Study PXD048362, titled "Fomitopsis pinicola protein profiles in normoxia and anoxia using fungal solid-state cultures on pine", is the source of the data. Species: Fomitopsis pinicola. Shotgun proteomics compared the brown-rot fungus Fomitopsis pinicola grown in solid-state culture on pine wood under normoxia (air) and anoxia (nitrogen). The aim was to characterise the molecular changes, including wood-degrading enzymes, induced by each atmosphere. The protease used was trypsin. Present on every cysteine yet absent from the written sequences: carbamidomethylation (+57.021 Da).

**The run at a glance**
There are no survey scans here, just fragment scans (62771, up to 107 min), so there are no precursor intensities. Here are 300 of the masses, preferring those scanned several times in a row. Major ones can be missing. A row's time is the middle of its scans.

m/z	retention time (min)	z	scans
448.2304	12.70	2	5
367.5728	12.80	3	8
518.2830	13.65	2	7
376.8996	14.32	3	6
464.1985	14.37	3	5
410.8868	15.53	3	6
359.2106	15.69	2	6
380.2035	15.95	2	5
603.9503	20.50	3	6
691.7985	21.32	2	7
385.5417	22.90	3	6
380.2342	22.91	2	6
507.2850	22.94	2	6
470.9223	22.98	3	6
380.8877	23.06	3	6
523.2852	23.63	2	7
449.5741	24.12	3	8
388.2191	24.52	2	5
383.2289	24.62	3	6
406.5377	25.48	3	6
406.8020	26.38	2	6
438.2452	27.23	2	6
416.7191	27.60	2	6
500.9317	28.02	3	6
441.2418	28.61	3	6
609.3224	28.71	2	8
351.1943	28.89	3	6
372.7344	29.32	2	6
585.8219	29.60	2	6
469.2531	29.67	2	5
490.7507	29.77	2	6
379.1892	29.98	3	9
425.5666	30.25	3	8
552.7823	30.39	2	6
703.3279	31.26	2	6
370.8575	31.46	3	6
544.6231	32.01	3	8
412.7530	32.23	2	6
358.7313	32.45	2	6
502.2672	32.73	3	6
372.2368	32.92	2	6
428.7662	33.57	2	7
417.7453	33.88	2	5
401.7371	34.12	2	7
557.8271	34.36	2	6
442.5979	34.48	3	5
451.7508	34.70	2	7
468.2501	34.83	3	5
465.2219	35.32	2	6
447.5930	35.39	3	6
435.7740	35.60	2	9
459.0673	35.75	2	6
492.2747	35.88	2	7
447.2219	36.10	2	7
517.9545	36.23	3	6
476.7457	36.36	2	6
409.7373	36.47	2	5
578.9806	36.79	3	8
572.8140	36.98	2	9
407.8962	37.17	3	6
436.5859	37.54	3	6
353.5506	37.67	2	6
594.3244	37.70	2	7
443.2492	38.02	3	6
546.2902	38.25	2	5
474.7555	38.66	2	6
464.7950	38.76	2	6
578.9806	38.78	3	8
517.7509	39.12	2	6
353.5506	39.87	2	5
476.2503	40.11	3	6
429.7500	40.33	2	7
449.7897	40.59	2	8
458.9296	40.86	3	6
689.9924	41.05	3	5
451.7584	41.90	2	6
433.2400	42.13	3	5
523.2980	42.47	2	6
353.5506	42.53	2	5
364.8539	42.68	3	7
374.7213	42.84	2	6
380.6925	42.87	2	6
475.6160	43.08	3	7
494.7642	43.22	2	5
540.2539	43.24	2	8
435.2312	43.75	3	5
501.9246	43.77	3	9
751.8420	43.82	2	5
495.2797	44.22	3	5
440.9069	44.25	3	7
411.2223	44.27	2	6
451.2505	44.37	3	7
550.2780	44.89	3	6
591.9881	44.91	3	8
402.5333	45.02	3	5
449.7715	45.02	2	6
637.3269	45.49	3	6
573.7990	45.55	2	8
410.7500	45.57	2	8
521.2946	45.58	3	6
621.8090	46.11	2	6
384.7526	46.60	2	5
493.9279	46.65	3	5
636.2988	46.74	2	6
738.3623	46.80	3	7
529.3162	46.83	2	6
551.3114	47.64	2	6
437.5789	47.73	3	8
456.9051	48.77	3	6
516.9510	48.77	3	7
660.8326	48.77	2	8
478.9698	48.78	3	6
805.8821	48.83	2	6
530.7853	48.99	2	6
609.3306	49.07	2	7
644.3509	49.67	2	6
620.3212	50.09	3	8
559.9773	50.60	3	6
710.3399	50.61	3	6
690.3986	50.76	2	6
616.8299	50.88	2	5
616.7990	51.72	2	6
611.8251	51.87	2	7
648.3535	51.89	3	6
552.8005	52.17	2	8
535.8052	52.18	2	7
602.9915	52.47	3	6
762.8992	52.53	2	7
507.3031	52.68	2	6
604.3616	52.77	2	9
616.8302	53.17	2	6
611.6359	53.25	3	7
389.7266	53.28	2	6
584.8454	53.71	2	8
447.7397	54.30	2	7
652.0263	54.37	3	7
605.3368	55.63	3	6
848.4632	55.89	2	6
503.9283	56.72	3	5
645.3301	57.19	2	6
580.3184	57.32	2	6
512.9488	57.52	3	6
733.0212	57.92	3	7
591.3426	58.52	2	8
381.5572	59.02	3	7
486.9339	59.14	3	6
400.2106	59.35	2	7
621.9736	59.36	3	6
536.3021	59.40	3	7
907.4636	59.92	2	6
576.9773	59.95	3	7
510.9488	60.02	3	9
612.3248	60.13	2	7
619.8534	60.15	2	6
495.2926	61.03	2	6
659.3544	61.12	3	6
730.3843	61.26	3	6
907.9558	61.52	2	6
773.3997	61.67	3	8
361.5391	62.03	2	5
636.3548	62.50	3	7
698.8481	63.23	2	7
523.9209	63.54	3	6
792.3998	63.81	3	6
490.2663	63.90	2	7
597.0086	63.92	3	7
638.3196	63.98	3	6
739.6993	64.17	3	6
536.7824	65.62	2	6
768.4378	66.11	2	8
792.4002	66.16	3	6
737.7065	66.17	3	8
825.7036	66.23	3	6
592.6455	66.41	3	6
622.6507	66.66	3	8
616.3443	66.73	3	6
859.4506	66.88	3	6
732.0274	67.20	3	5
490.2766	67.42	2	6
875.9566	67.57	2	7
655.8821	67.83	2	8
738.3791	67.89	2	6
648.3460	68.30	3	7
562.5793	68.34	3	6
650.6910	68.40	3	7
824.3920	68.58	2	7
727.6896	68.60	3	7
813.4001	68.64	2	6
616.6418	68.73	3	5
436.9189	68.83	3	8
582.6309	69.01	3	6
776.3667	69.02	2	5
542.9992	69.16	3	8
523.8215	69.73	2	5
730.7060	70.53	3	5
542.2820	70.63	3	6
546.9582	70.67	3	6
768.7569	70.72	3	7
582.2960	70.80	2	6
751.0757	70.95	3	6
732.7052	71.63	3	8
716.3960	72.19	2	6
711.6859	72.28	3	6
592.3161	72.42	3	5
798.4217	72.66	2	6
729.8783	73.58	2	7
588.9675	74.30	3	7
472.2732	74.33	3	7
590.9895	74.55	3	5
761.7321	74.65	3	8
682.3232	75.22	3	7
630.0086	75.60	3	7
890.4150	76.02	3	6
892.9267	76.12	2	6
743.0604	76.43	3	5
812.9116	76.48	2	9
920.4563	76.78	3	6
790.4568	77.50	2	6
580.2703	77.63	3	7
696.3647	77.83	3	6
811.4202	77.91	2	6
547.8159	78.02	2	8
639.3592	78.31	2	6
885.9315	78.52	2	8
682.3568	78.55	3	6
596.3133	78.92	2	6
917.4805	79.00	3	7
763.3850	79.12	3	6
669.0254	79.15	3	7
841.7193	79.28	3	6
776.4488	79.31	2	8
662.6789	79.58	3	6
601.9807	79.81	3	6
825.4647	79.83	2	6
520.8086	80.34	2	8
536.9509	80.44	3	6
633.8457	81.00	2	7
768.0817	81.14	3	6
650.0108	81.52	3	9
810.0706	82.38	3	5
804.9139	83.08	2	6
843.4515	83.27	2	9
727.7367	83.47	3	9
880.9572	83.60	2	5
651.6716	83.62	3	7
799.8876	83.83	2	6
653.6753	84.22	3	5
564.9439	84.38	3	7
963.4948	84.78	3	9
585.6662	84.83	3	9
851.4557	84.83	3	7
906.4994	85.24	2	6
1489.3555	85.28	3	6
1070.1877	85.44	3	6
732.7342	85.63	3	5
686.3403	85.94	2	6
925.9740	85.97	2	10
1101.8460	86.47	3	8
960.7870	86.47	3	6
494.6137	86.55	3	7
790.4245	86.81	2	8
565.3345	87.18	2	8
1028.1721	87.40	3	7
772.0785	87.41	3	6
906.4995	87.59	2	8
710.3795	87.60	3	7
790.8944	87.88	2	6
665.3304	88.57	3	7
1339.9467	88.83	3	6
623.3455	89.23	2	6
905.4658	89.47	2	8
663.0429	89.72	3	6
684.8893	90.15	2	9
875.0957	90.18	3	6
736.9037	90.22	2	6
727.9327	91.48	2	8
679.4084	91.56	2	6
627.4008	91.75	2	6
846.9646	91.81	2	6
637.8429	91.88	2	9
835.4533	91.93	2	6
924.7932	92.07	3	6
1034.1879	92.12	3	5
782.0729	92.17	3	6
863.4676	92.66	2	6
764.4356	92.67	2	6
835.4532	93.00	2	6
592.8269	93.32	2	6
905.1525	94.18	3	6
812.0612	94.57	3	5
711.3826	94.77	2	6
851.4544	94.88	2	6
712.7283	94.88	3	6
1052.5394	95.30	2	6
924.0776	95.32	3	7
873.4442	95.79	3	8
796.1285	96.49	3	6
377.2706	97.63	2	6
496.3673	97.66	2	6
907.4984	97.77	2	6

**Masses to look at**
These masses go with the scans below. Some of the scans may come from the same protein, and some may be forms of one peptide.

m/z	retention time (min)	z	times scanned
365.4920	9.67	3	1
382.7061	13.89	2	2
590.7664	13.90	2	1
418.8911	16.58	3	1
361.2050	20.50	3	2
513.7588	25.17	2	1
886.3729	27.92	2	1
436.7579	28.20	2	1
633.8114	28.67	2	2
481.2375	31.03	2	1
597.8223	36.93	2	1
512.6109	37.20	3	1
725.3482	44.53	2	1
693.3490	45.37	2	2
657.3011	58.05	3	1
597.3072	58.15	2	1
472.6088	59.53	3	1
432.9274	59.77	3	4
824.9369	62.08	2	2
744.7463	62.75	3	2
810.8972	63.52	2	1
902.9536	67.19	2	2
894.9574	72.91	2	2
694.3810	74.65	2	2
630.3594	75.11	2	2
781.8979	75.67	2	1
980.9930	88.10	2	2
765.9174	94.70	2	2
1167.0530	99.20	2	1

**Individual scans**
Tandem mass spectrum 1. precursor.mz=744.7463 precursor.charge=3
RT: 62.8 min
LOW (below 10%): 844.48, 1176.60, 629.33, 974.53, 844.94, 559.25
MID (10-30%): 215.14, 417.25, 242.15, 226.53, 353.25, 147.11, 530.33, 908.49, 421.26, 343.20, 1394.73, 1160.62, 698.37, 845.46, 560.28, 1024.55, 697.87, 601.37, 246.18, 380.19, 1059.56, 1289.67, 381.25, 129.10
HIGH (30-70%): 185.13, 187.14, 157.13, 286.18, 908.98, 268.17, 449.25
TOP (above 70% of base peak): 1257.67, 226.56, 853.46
Explained peaks:
* 147.11 = y1 +K
* 246.18 = y2 +V
* 417.25 = y4 +GN
* 530.33 = y5 +I
* 601.37 = y6 +A
* 1059.56 = y10
* 1160.62 = y11 +T
* 1257.67 = y12 +P
* 629.33 = y12^2+
* 1394.73 = y13 +H
* 697.87 = y13^2+
* 853.46 = y16^2+ +PTL
* 1024.55 = y19^2+ +TLQ
* 185.13 = b2 +LA
* 286.18 = b3 +T
* 908.49 = b17^2+
* 129.10 = y1-H2O
* 343.20 = y3-NH3
* 844.94 = y16-NH3^2+
* 908.98 = y17-NH3^2+
* 268.17 = b3-H2O
* 381.25 = b4-H2O
* 157.13 = a2
* 187.14 = TL-CO internal
* 215.14 = TL internal
* 242.15 = LQ internal
* 449.25 = PTLH internal
* 698.37 = y13^2+ isotope
Assignment: LATLQPTLHPTSEELAIGNVK
Posterior probability: 99%

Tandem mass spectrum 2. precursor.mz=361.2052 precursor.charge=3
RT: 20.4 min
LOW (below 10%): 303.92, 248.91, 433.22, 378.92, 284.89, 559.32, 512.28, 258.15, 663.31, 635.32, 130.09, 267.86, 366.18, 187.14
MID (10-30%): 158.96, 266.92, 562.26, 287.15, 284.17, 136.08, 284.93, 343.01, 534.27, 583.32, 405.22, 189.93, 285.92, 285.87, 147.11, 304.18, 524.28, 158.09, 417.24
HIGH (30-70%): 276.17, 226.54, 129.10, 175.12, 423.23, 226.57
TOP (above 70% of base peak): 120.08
Explained peaks:
* 147.11 = y1 +K
* 284.17 = y2 +H
* 512.28 = y4 +EV
* 583.32 = y5 +A
* 258.15 = b3 +TGV
* 129.10 = y1-H2O
* 130.09 = y1-NH3
Assignment: TGVQLAEVHK
Posterior probability: 90%

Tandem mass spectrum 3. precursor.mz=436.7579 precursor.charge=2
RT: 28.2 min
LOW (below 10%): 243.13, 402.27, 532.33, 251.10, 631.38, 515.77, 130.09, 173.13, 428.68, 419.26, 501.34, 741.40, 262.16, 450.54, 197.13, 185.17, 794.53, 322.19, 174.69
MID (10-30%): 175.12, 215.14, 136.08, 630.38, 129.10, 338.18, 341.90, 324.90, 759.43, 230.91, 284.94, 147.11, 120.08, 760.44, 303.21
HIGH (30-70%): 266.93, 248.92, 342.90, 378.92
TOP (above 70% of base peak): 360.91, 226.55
Explained peaks:
* 147.11 = y1 +K
* 303.21 = y3 +GV
* 402.27 = y4 +V
* 501.34 = y5 +V
* 630.38 = y6 +E
* 759.43 = y7 +E
* 243.13 = b2 +LE
* 129.10 = y1-H2O
* 130.09 = y1-NH3
* 741.40 = y7-H2O
* 215.14 = a2
Assignment: LEEVVGVK
Posterior probability: 99%

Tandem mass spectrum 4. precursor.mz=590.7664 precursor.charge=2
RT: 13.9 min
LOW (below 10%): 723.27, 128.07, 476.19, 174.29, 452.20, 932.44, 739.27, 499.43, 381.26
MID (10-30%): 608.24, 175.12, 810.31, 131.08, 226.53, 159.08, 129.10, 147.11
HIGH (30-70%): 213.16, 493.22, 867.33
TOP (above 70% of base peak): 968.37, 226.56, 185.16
Explained peaks:
* 175.12 = y1 +R
* 493.22 = y4 +GTC
* 608.24 = y5 +D
* 723.27 = y6 +D
* 810.31 = y7 +S
* 867.33 = y8 +G
* 968.37 = y9 +T
* 213.16 = b2 +LV
* 476.19 = y4-NH3
* 185.16 = a2
* 131.08 = TG-CO internal
* 159.08 = TG internal
Assignment: LVTGSDDGTCR
Posterior probability: 99%

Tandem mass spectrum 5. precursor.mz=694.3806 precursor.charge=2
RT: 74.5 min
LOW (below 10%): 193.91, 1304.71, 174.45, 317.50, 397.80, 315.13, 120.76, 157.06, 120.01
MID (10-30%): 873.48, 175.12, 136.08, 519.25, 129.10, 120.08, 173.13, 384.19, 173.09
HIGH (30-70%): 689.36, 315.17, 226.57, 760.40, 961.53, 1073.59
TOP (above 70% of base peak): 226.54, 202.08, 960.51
Explained peaks:
* 175.12 = y1 +R
* 519.25 = y5
* 689.36 = y7 +GI
* 760.40 = y8 +A
* 873.48 = y9 +L
* 960.51 = y10 +S
* 1073.59 = y11 +L
* 202.08 = b2 +SN
* 315.17 = b3 +I
Assignment: SNILSLAGITGGER
Posterior probability: 99%

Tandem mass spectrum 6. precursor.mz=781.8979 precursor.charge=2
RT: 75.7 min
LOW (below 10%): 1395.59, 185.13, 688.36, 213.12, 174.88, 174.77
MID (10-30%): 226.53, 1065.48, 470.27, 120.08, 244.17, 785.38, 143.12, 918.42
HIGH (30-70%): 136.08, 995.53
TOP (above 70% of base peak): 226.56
Explained peaks:
* 244.17 = y2 +PK
* 470.27 = y4 +PE
* 785.38 = y6 +WE
* 995.53 = y8 +PL
* 185.13 = b2 +LA
* 136.08 = imm(Y)
Assignment: LAYGYPLWEPEPK
Posterior probability: 90%

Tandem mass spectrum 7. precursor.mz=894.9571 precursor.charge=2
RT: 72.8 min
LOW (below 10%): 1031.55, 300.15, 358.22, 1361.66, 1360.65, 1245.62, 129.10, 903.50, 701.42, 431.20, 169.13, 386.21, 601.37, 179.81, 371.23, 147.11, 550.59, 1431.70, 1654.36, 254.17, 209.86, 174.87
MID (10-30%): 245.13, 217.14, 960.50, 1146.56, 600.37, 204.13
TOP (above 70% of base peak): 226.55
Explained peaks:
* 147.11 = y1 +K
* 204.13 = y2 +G
* 600.37 = y6
* 701.42 = y7 +T
* 960.50 = y10 +GSD
* 1031.55 = y11 +A
* 1146.56 = y12 +D
* 1245.62 = y13 +V
* 1360.65 = y14 +D
* 1431.70 = y15 +A
* 245.13 = b2 +LM
* 358.22 = b3 +L
* 129.10 = y1-H2O
* 217.14 = a2
* 300.15 = LAD internal
* 431.20 = MLAD internal
* 1361.66 = y14 isotope
Assignment: LMLADVDAGSDTPSLVGK
Posterior probability: 99%

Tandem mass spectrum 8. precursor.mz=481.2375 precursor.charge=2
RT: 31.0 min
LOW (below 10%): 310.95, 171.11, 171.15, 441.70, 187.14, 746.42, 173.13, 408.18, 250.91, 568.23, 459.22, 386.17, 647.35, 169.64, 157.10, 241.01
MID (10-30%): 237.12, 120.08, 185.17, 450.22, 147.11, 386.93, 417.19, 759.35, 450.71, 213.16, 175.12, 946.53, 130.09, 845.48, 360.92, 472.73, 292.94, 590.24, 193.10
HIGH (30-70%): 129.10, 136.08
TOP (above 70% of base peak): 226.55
Explained peaks: nothing assigned
Assignment: none found

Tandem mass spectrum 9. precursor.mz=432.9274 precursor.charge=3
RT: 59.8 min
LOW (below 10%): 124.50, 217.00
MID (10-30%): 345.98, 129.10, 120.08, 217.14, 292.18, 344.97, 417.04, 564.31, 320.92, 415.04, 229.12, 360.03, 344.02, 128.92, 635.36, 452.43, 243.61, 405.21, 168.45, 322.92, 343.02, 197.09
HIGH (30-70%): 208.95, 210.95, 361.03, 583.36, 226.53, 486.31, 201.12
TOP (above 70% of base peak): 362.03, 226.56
Explained peaks:
* 486.31 = y4
* 583.36 = y5 +P
* 292.18 = y5^2+
* 229.12 = b2 +VE
* 201.12 = a2
* 120.08 = imm(F)
Assignment: VEPFKLPPLTR
Posterior probability: 90%

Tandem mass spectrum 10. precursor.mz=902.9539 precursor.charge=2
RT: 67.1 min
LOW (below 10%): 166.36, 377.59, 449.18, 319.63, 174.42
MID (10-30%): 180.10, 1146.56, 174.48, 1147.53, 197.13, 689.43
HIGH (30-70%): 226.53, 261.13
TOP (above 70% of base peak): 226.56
Explained peaks:
* 1146.56 = y12
* 261.13 = b2 +LM(+15.99)
* 197.13 = b2-CH4SO
Assignment: LM(+15.99)LADVDAGSDTPSLVGK
Posterior probability: 60%

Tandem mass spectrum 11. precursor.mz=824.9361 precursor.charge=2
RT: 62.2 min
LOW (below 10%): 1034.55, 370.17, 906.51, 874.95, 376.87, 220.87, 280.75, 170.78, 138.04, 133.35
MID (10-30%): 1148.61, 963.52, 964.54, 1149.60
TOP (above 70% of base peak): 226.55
Explained peaks:
* 906.51 = y8
* 963.52 = y9 +G
* 1034.55 = y10 +A
* 1148.61 = y11 +N
* 370.17 = b4-H2O
Assignment: ATNTINAGPLFSSTVR
Posterior probability: 90%

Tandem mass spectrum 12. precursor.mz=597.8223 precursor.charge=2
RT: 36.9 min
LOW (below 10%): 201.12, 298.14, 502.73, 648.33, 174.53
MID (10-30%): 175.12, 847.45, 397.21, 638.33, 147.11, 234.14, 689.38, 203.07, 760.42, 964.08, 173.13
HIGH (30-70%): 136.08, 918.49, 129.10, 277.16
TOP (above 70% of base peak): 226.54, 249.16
Explained peaks:
* 147.11 = y1 +K
* 689.38 = y7
* 760.42 = y8 +A
* 847.45 = y9 +S
* 918.49 = y10 +A
* 277.16 = b2 +LY
* 129.10 = y1-H2O
* 249.16 = a2
* 173.13 = SI-CO internal
* 201.12 = SI internal
* 136.08 = imm(Y)
Assignment: LYASAAGDSIVK
Posterior probability: 90%

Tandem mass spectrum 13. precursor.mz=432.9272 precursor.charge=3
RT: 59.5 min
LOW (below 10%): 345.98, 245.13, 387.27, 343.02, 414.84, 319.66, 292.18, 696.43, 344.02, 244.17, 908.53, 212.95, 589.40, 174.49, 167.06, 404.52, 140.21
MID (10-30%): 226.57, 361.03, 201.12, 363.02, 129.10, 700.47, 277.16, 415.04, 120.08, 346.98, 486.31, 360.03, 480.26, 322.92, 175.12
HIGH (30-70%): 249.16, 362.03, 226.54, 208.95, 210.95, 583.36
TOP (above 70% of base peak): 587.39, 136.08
Same precursor as scan 9 and at about the same time. Shared peaks include scan 9's y4, y5 and y5^2+.
Explained peaks:
* 175.12 = y1 +R
* 486.31 = y4 +PLT
* 583.36 = y5 +P
* 292.18 = y5^2+
* 696.43 = y6 +L
* 908.53 = b8
* 201.12 = a2
* 120.08 = imm(F)
Assignment: VEPFKLPPLTR
Posterior probability: 90%

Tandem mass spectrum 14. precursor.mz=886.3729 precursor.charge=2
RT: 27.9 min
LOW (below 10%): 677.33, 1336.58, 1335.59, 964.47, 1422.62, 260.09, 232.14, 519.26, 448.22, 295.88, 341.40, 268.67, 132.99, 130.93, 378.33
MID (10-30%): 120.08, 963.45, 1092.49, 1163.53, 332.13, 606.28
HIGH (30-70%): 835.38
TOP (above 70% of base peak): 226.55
Explained peaks:
* 232.14 = y2 +GR
* 448.22 = y4 +SE
* 519.26 = y5 +A
* 606.28 = y6 +S
* 677.33 = y7 +A
* 835.38 = y9 +GT
* 963.45 = y10 +Q
* 1092.49 = y11 +E
* 1163.53 = y12 +A
* 1335.59 = y14 +GD
* 1422.62 = y15 +S
* 332.13 = b3-H2O
* 260.09 = SGD internal
* 120.08 = imm(F)
Assignment: DSFSGDAEQGTASASEGR
Posterior probability: 99%

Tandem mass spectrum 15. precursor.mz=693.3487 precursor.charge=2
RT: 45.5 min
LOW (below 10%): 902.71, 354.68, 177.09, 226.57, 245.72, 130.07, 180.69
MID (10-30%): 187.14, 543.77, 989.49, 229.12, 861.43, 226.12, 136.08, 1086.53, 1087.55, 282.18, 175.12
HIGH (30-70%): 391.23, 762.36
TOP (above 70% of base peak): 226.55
Explained peaks:
* 175.12 = y1 +R
* 762.36 = y6
* 861.43 = y7 +V
* 989.49 = y9 +GA
* 1086.53 = y10 +P
* 543.77 = y10^2+
* 229.12 = b2 +ID
* 226.12 = APG internal
Assignment: IDAPGAVSEEELR
Posterior probability: 99%

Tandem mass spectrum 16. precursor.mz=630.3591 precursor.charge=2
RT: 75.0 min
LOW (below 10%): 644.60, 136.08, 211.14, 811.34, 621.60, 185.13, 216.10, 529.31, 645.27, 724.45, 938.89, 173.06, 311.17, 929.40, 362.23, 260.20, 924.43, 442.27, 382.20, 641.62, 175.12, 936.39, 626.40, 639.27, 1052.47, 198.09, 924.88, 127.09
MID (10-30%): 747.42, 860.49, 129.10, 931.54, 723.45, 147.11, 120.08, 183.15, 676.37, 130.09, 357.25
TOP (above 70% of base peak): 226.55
Explained peaks:
* 175.12 = y1 +R
* 442.27 = y4 +PIG
* 529.31 = y5 +S
* 676.37 = y6 +F
* 747.42 = y7 +A
* 860.49 = y8 +L
* 931.54 = y9 +A
* 216.10 = b3 +GGT
* 198.09 = b3-H2O
* 311.17 = b4-H2O
* 382.20 = b5-H2O
* 120.08 = imm(F)
Assignment: GGTLALAFSPIGR
Posterior probability: 99%

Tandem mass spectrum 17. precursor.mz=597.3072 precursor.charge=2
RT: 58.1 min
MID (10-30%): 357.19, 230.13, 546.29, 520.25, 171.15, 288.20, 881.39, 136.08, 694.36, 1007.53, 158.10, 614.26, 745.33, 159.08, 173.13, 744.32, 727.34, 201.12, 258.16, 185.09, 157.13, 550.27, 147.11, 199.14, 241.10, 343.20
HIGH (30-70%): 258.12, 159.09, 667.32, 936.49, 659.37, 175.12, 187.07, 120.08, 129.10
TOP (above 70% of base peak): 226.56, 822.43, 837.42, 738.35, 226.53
Explained peaks:
* 175.12 = y1 +R
* 520.25 = y5
* 667.32 = y6 +F
* 738.35 = y7 +A
* 837.42 = y8 +V
* 936.49 = y9 +V
* 1007.53 = y10 +A
* 258.12 = b2 +WA
* 357.19 = b3 +V
* 158.10 = y1-NH3
* 230.13 = a2
* 171.15 = VV-CO internal
* 199.14 = VV internal
* 120.08 = imm(F)
* 159.09 = imm(W)
Assignment: WAVVAFSGNSR
Posterior probability: 99%

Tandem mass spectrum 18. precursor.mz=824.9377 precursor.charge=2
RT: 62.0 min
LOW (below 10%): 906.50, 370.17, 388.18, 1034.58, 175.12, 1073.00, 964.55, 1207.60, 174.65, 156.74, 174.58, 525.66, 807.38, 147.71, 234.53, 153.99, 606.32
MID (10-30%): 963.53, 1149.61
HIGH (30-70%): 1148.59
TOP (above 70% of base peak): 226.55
Same precursor as scan 11 and at about the same time. The peaks in common include scan 11's y8, y9 and y11.
Explained peaks:
* 175.12 = y1 +R
* 906.50 = y8
* 963.53 = y9 +G
* 1034.58 = y10 +A
* 1148.59 = y11 +N
* 388.18 = b4
* 370.17 = b4-H2O
Assignment: ATNTINAGPLFSSTVR
Posterior probability: 90%

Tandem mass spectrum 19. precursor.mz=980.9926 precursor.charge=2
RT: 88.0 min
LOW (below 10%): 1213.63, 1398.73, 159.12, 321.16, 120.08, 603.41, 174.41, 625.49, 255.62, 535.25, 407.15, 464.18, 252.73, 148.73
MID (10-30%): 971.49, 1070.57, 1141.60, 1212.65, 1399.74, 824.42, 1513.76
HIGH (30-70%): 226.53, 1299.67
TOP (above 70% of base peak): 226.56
Explained peaks:
* 824.42 = y7
* 971.49 = y8 +F
* 1070.57 = y9 +V
* 1141.60 = y10 +A
* 1212.65 = y11 +A
* 1299.67 = y12 +S
* 1398.73 = y13 +V
* 1513.76 = y14 +D
* 120.08 = imm(F)
Assignment: VGSGFDVSAAVFGSQLYTR
Posterior probability: 90%

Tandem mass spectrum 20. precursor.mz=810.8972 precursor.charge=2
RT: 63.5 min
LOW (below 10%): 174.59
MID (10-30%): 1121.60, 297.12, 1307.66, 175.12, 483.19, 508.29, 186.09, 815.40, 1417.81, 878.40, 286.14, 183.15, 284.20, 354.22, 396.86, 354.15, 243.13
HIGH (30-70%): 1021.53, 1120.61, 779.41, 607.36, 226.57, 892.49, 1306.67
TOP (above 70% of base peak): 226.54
Explained peaks:
* 175.12 = y1 +R
* 508.29 = y4 +GYL
* 607.36 = y5 +V
* 779.41 = y7 +GD
* 892.49 = y8 +I
* 1021.53 = y9 +E
* 1120.61 = y10 +V
* 1306.67 = y12 +GE
* 297.12 = b3-H2O
* 354.15 = b4-H2O
* 483.19 = b5-H2O
* 186.09 = GQ internal
* 243.13 = EI internal
* 286.14 = GEV internal
Assignment: EGQGEVEIGDVGYLR
Posterior probability: 99%

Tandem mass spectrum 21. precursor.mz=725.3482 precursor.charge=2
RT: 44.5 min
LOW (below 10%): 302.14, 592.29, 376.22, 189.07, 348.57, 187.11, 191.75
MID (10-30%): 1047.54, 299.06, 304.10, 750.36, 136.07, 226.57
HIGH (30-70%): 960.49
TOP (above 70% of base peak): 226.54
Explained peaks:
* 376.22 = y4
* 592.29 = y6 +SE
* 750.36 = y8 +SA
* 960.49 = y10 +PL
* 1047.54 = y11 +S
* 189.07 = b2 +GM
* 304.10 = b3 +D
* 187.11 = VS internal
* 302.14 = DVS internal
Assignment: GMDVSPLSASESAAK
Posterior probability: 99%

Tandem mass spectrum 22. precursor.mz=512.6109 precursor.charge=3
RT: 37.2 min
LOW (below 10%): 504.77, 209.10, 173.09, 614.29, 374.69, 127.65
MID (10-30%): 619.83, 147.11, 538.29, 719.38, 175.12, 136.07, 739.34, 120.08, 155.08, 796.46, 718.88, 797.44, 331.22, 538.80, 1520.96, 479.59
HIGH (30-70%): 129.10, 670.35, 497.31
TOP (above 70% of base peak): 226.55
Explained peaks:
* 175.12 = y1 +R
* 331.22 = y2 +R
* 538.29 = y9^2+
* 619.83 = y10^2+ +Y
* 670.35 = y11^2+ +T
* 718.88 = y12^2+ +P
* 479.59 = y12^3+
* 136.07 = imm(Y)
Assignment: VPTYSTVTQLDRR
Posterior probability: 99%

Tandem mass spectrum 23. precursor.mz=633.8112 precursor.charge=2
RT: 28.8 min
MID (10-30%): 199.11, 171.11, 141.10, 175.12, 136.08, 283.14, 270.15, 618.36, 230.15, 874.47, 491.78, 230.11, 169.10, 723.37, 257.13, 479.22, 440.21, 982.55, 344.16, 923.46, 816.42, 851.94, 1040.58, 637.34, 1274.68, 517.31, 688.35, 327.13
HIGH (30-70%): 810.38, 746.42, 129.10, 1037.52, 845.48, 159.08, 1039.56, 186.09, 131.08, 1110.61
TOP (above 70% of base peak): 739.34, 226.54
Explained peaks: nothing assigned
Assignment: no confident match
Part of the spectrum fits: TPANAATYAGHVQTATVAR (3+, m/z 633.99): y1 175.12, b2 199.11, b3 270.15, y5 517.31, y6 618.36, y7 746.42, y8 845.48, y10 1039.56, y11 1110.61

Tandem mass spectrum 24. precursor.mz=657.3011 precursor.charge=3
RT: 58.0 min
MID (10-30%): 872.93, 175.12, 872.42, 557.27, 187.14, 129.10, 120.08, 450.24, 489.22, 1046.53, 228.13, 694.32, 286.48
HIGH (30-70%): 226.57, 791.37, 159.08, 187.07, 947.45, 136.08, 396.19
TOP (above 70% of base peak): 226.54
Explained peaks:
* 175.12 = y1 +R
* 450.24 = y3 +FQ
* 694.32 = y5 +ED
* 791.37 = y6 +P
* 396.19 = y6^2+
* 947.45 = y8 +GV
* 1046.53 = y9 +V
* 187.07 = b2 +DA
* 872.42 = y7-H2O
* 159.08 = a2
* 120.08 = imm(F)
Assignment: DAEDDIQHVGVPEDFQR
Posterior probability: 90%

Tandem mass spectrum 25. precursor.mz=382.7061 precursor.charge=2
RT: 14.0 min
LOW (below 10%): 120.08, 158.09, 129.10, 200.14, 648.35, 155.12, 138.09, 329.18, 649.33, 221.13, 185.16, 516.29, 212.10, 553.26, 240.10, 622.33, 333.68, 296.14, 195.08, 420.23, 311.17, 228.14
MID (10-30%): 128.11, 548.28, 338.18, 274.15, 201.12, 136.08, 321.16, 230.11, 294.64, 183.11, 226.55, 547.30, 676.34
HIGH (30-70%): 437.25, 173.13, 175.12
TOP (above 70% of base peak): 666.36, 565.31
Explained peaks: nothing assigned
Assignment: unknown

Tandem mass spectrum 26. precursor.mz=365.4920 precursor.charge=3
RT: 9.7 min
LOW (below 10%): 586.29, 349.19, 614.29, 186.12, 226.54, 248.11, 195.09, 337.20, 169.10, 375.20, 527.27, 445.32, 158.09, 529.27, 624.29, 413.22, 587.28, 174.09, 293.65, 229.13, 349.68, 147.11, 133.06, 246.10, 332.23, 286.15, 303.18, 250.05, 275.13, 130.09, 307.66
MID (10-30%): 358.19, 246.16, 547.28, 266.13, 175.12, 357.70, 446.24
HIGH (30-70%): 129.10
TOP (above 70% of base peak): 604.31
Explained peaks:
* 175.12 = y1 +R
* 303.18 = y2 +Q
* 275.13 = b2 +HH
* 246.10 = b4^2+ +TD
* 158.09 = y1-NH3
* 286.15 = y2-NH3
Assignment: HHTDDGEQR
Posterior probability: 90%

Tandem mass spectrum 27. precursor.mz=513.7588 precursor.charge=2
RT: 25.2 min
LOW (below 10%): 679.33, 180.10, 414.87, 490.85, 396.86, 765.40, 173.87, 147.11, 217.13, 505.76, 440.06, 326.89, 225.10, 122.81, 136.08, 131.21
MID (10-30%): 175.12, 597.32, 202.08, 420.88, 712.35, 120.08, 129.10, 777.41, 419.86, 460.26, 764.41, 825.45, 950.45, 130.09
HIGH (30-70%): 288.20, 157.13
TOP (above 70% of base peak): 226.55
Explained peaks:
* 175.12 = y1 +R
* 460.26 = y3 +WV
* 597.32 = y4 +H
* 712.35 = y5 +D
* 825.45 = y6 +I
* 202.08 = b2 +SN
Assignment: SNIDHWVR
Posterior probability: 99%

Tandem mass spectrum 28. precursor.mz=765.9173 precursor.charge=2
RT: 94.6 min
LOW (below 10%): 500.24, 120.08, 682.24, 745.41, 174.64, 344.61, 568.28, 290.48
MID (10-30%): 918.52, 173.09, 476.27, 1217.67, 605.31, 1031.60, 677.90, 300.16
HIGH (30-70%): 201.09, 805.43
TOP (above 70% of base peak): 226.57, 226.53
Explained peaks:
* 476.27 = y4
* 805.43 = y7 +SIE
* 918.52 = y8 +L
* 1031.60 = y9 +L
* 1217.67 = y11 +DA
* 201.09 = b2 +AE
* 500.24 = b5 +LDA
* 173.09 = a2
* 300.16 = LDA internal
Assignment: AELDALLSIEELSK
Posterior probability: 99%

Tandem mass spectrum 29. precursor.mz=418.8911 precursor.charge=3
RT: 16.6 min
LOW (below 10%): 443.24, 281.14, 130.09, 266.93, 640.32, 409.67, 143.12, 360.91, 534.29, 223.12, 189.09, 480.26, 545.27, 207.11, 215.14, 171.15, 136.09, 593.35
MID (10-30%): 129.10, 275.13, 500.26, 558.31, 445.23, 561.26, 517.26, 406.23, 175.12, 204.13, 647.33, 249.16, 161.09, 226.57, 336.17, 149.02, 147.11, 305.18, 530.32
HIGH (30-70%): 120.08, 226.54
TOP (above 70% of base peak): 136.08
Explained peaks:
* 147.11 = y1 +K
* 204.13 = y2 +G
* 305.18 = y3 +T
* 406.23 = y4 +T
* 534.29 = y5 +Q
* 275.13 = b2 +HH
* 445.23 = b4 +LG
* 223.12 = b4^2+
* 558.31 = b5 +L
* 129.10 = y1-H2O
* 130.09 = y1-NH3
* 517.26 = y5-NH3
* 530.32 = a5
* 136.08 = imm(Y)
Assignment: HHLGLYQTTGK
Posterior probability: 99%

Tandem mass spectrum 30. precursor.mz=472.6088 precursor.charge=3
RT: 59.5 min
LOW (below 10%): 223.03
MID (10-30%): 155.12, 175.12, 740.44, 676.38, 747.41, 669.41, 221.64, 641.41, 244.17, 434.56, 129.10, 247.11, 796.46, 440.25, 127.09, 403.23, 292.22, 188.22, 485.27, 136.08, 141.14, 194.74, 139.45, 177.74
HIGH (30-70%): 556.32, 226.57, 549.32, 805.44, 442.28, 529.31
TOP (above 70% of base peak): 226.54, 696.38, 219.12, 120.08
Compared with scan 16, the neutral mass is about 156.10 Da heavier. Shared peaks include that scan's y1, y4, y5, y6 and y7.
Explained peaks:
* 175.12 = y1 +R
* 442.28 = y4 +PIG
* 221.64 = y4^2+
* 529.31 = y5 +S
* 676.38 = y6 +F
* 747.41 = y7 +A
* 556.32 = b6
* 669.41 = b7 +L
* 740.44 = b8 +A
* 641.41 = a7
* 120.08 = imm(F)
Assignment: RGGTLALAFSPIGR
Posterior probability: 99%

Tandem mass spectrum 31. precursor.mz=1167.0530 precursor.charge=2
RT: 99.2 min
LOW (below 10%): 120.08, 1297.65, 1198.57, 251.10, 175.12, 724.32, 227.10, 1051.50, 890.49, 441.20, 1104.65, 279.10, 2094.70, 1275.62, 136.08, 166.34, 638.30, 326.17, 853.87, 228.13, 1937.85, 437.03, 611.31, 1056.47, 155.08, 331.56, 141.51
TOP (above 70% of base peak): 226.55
Explained peaks:
* 175.12 = y1 +R
* 724.32 = y6
* 1051.50 = y9 +LVD
* 1198.57 = y10 +F
* 1297.65 = y11 +V
* 279.10 = b2 +DY
* 251.10 = a2
* 326.17 = PEV internal
* 611.31 = PEVDGI internal
* 120.08 = imm(F)
* 136.08 = imm(Y)
Assignment: DYFPEVDGIVFLVDSADFER
Posterior probability: 90%

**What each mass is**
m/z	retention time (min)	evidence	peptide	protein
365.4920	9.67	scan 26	HHTDDGEQR	Uncharacterized protein (S8E7H3)
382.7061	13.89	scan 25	unassigned	-
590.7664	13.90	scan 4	LVTGSDDGTCR	Uncharacterized protein (S8E7H3)
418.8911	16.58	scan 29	HHLGLYQTTGK	Small COPII coat GTPase SAR1 (S8DIF5)
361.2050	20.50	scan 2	TGVQLAEVHK	phosphomevalonate kinase (S8DT25)
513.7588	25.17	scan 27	SNIDHWVR	Uncharacterized protein (S8E7H3)
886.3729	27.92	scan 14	DSFSGDAEQGTASASEGR	phosphomevalonate kinase (S8DT25)
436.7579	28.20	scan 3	LEEVVGVK	phosphomevalonate kinase (S8DT25)
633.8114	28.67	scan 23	unassigned	-
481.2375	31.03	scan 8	unassigned	-
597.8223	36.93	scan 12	LYASAAGDSIVK	Uncharacterized protein (S8E7H3)
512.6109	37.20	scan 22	VPTYSTVTQLDRR	Zn(2)-C6 fungal-type domain-containing protein (S8ECK2)
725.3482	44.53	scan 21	GMDVSPLSASESAAK	phosphomevalonate kinase (S8DT25)
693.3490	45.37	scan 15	IDAPGAVSEEELR	Small COPII coat GTPase SAR1 (S8DIF5)
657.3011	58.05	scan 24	DAEDDIQHVGVPEDFQR	Uncharacterized protein (S8E7H3)
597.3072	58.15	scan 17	WAVVAFSGNSR	Uncharacterized protein (S8E7H3)
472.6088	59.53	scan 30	RGGTLALAFSPIGR	Uncharacterized protein (S8E7H3)
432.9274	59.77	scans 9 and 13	VEPFKLPPLTR	phosphomevalonate kinase (S8DT25)
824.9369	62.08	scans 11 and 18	ATNTINAGPLFSSTVR	Uncharacterized protein (S8E7H3)
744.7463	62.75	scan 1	LATLQPTLHPTSEELAIGNVK	Small COPII coat GTPase SAR1 (S8DIF5)
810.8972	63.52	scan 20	EGQGEVEIGDVGYLR	Uncharacterized protein (S8E7H3)
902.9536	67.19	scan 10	LM(+15.99)LADVDAGSDTPSLVGK (uncertain)	phosphomevalonate kinase (S8DT25), if the peptide is right
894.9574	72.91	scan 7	LMLADVDAGSDTPSLVGK	phosphomevalonate kinase (S8DT25)
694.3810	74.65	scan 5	SNILSLAGITGGER	Uncharacterized protein (S8E7H3)
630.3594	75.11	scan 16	GGTLALAFSPIGR	Uncharacterized protein (S8E7H3)
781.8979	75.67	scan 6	LAYGYPLWEPEPK	Uncharacterized protein (S8E7H3)
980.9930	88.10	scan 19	VGSGFDVSAAVFGSQLYTR	phosphomevalonate kinase (S8DT25)
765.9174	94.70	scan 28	AELDALLSIEELSK	Small COPII coat GTPase SAR1 (S8DIF5)
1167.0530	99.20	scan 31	DYFPEVDGIVFLVDSADFER	Small COPII coat GTPase SAR1 (S8DIF5)

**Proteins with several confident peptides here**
- Scans 1, 15, 28, 29 and 31: 5 peptides of Small COPII coat GTPase SAR1 (FOMPIDRAFT_159569, S8DIF5, Fomitopsis schrenkii). These scans cover residues 45-65, 83-102, 108-121 and 131-154 of its 189 residues.
- Scans 2, 3, 7, 9, 13, 14, 19 and 21: 7 peptides of phosphomevalonate kinase (FOMPIDRAFT_62407, S8DT25, Fomitopsis schrenkii). These scans cover residues 169-178, 205-222, 240-258, 296-324, 494-508 and 512-519 of its 529 residues. Scan 10 may belong here too.
- Scans 4, 5, 6, 11, 12, 16, 17, 18, 20, 24, 26, 27 and 30: 12 peptides of Uncharacterized protein (FOMPIDRAFT_1050779, S8E7H3, Fomitopsis schrenkii). These scans cover residues 17-44, 57-73, 84-99, 151-158, 185-195, 268-276, 489-516, 601-612 and 686-696 of its 834 residues.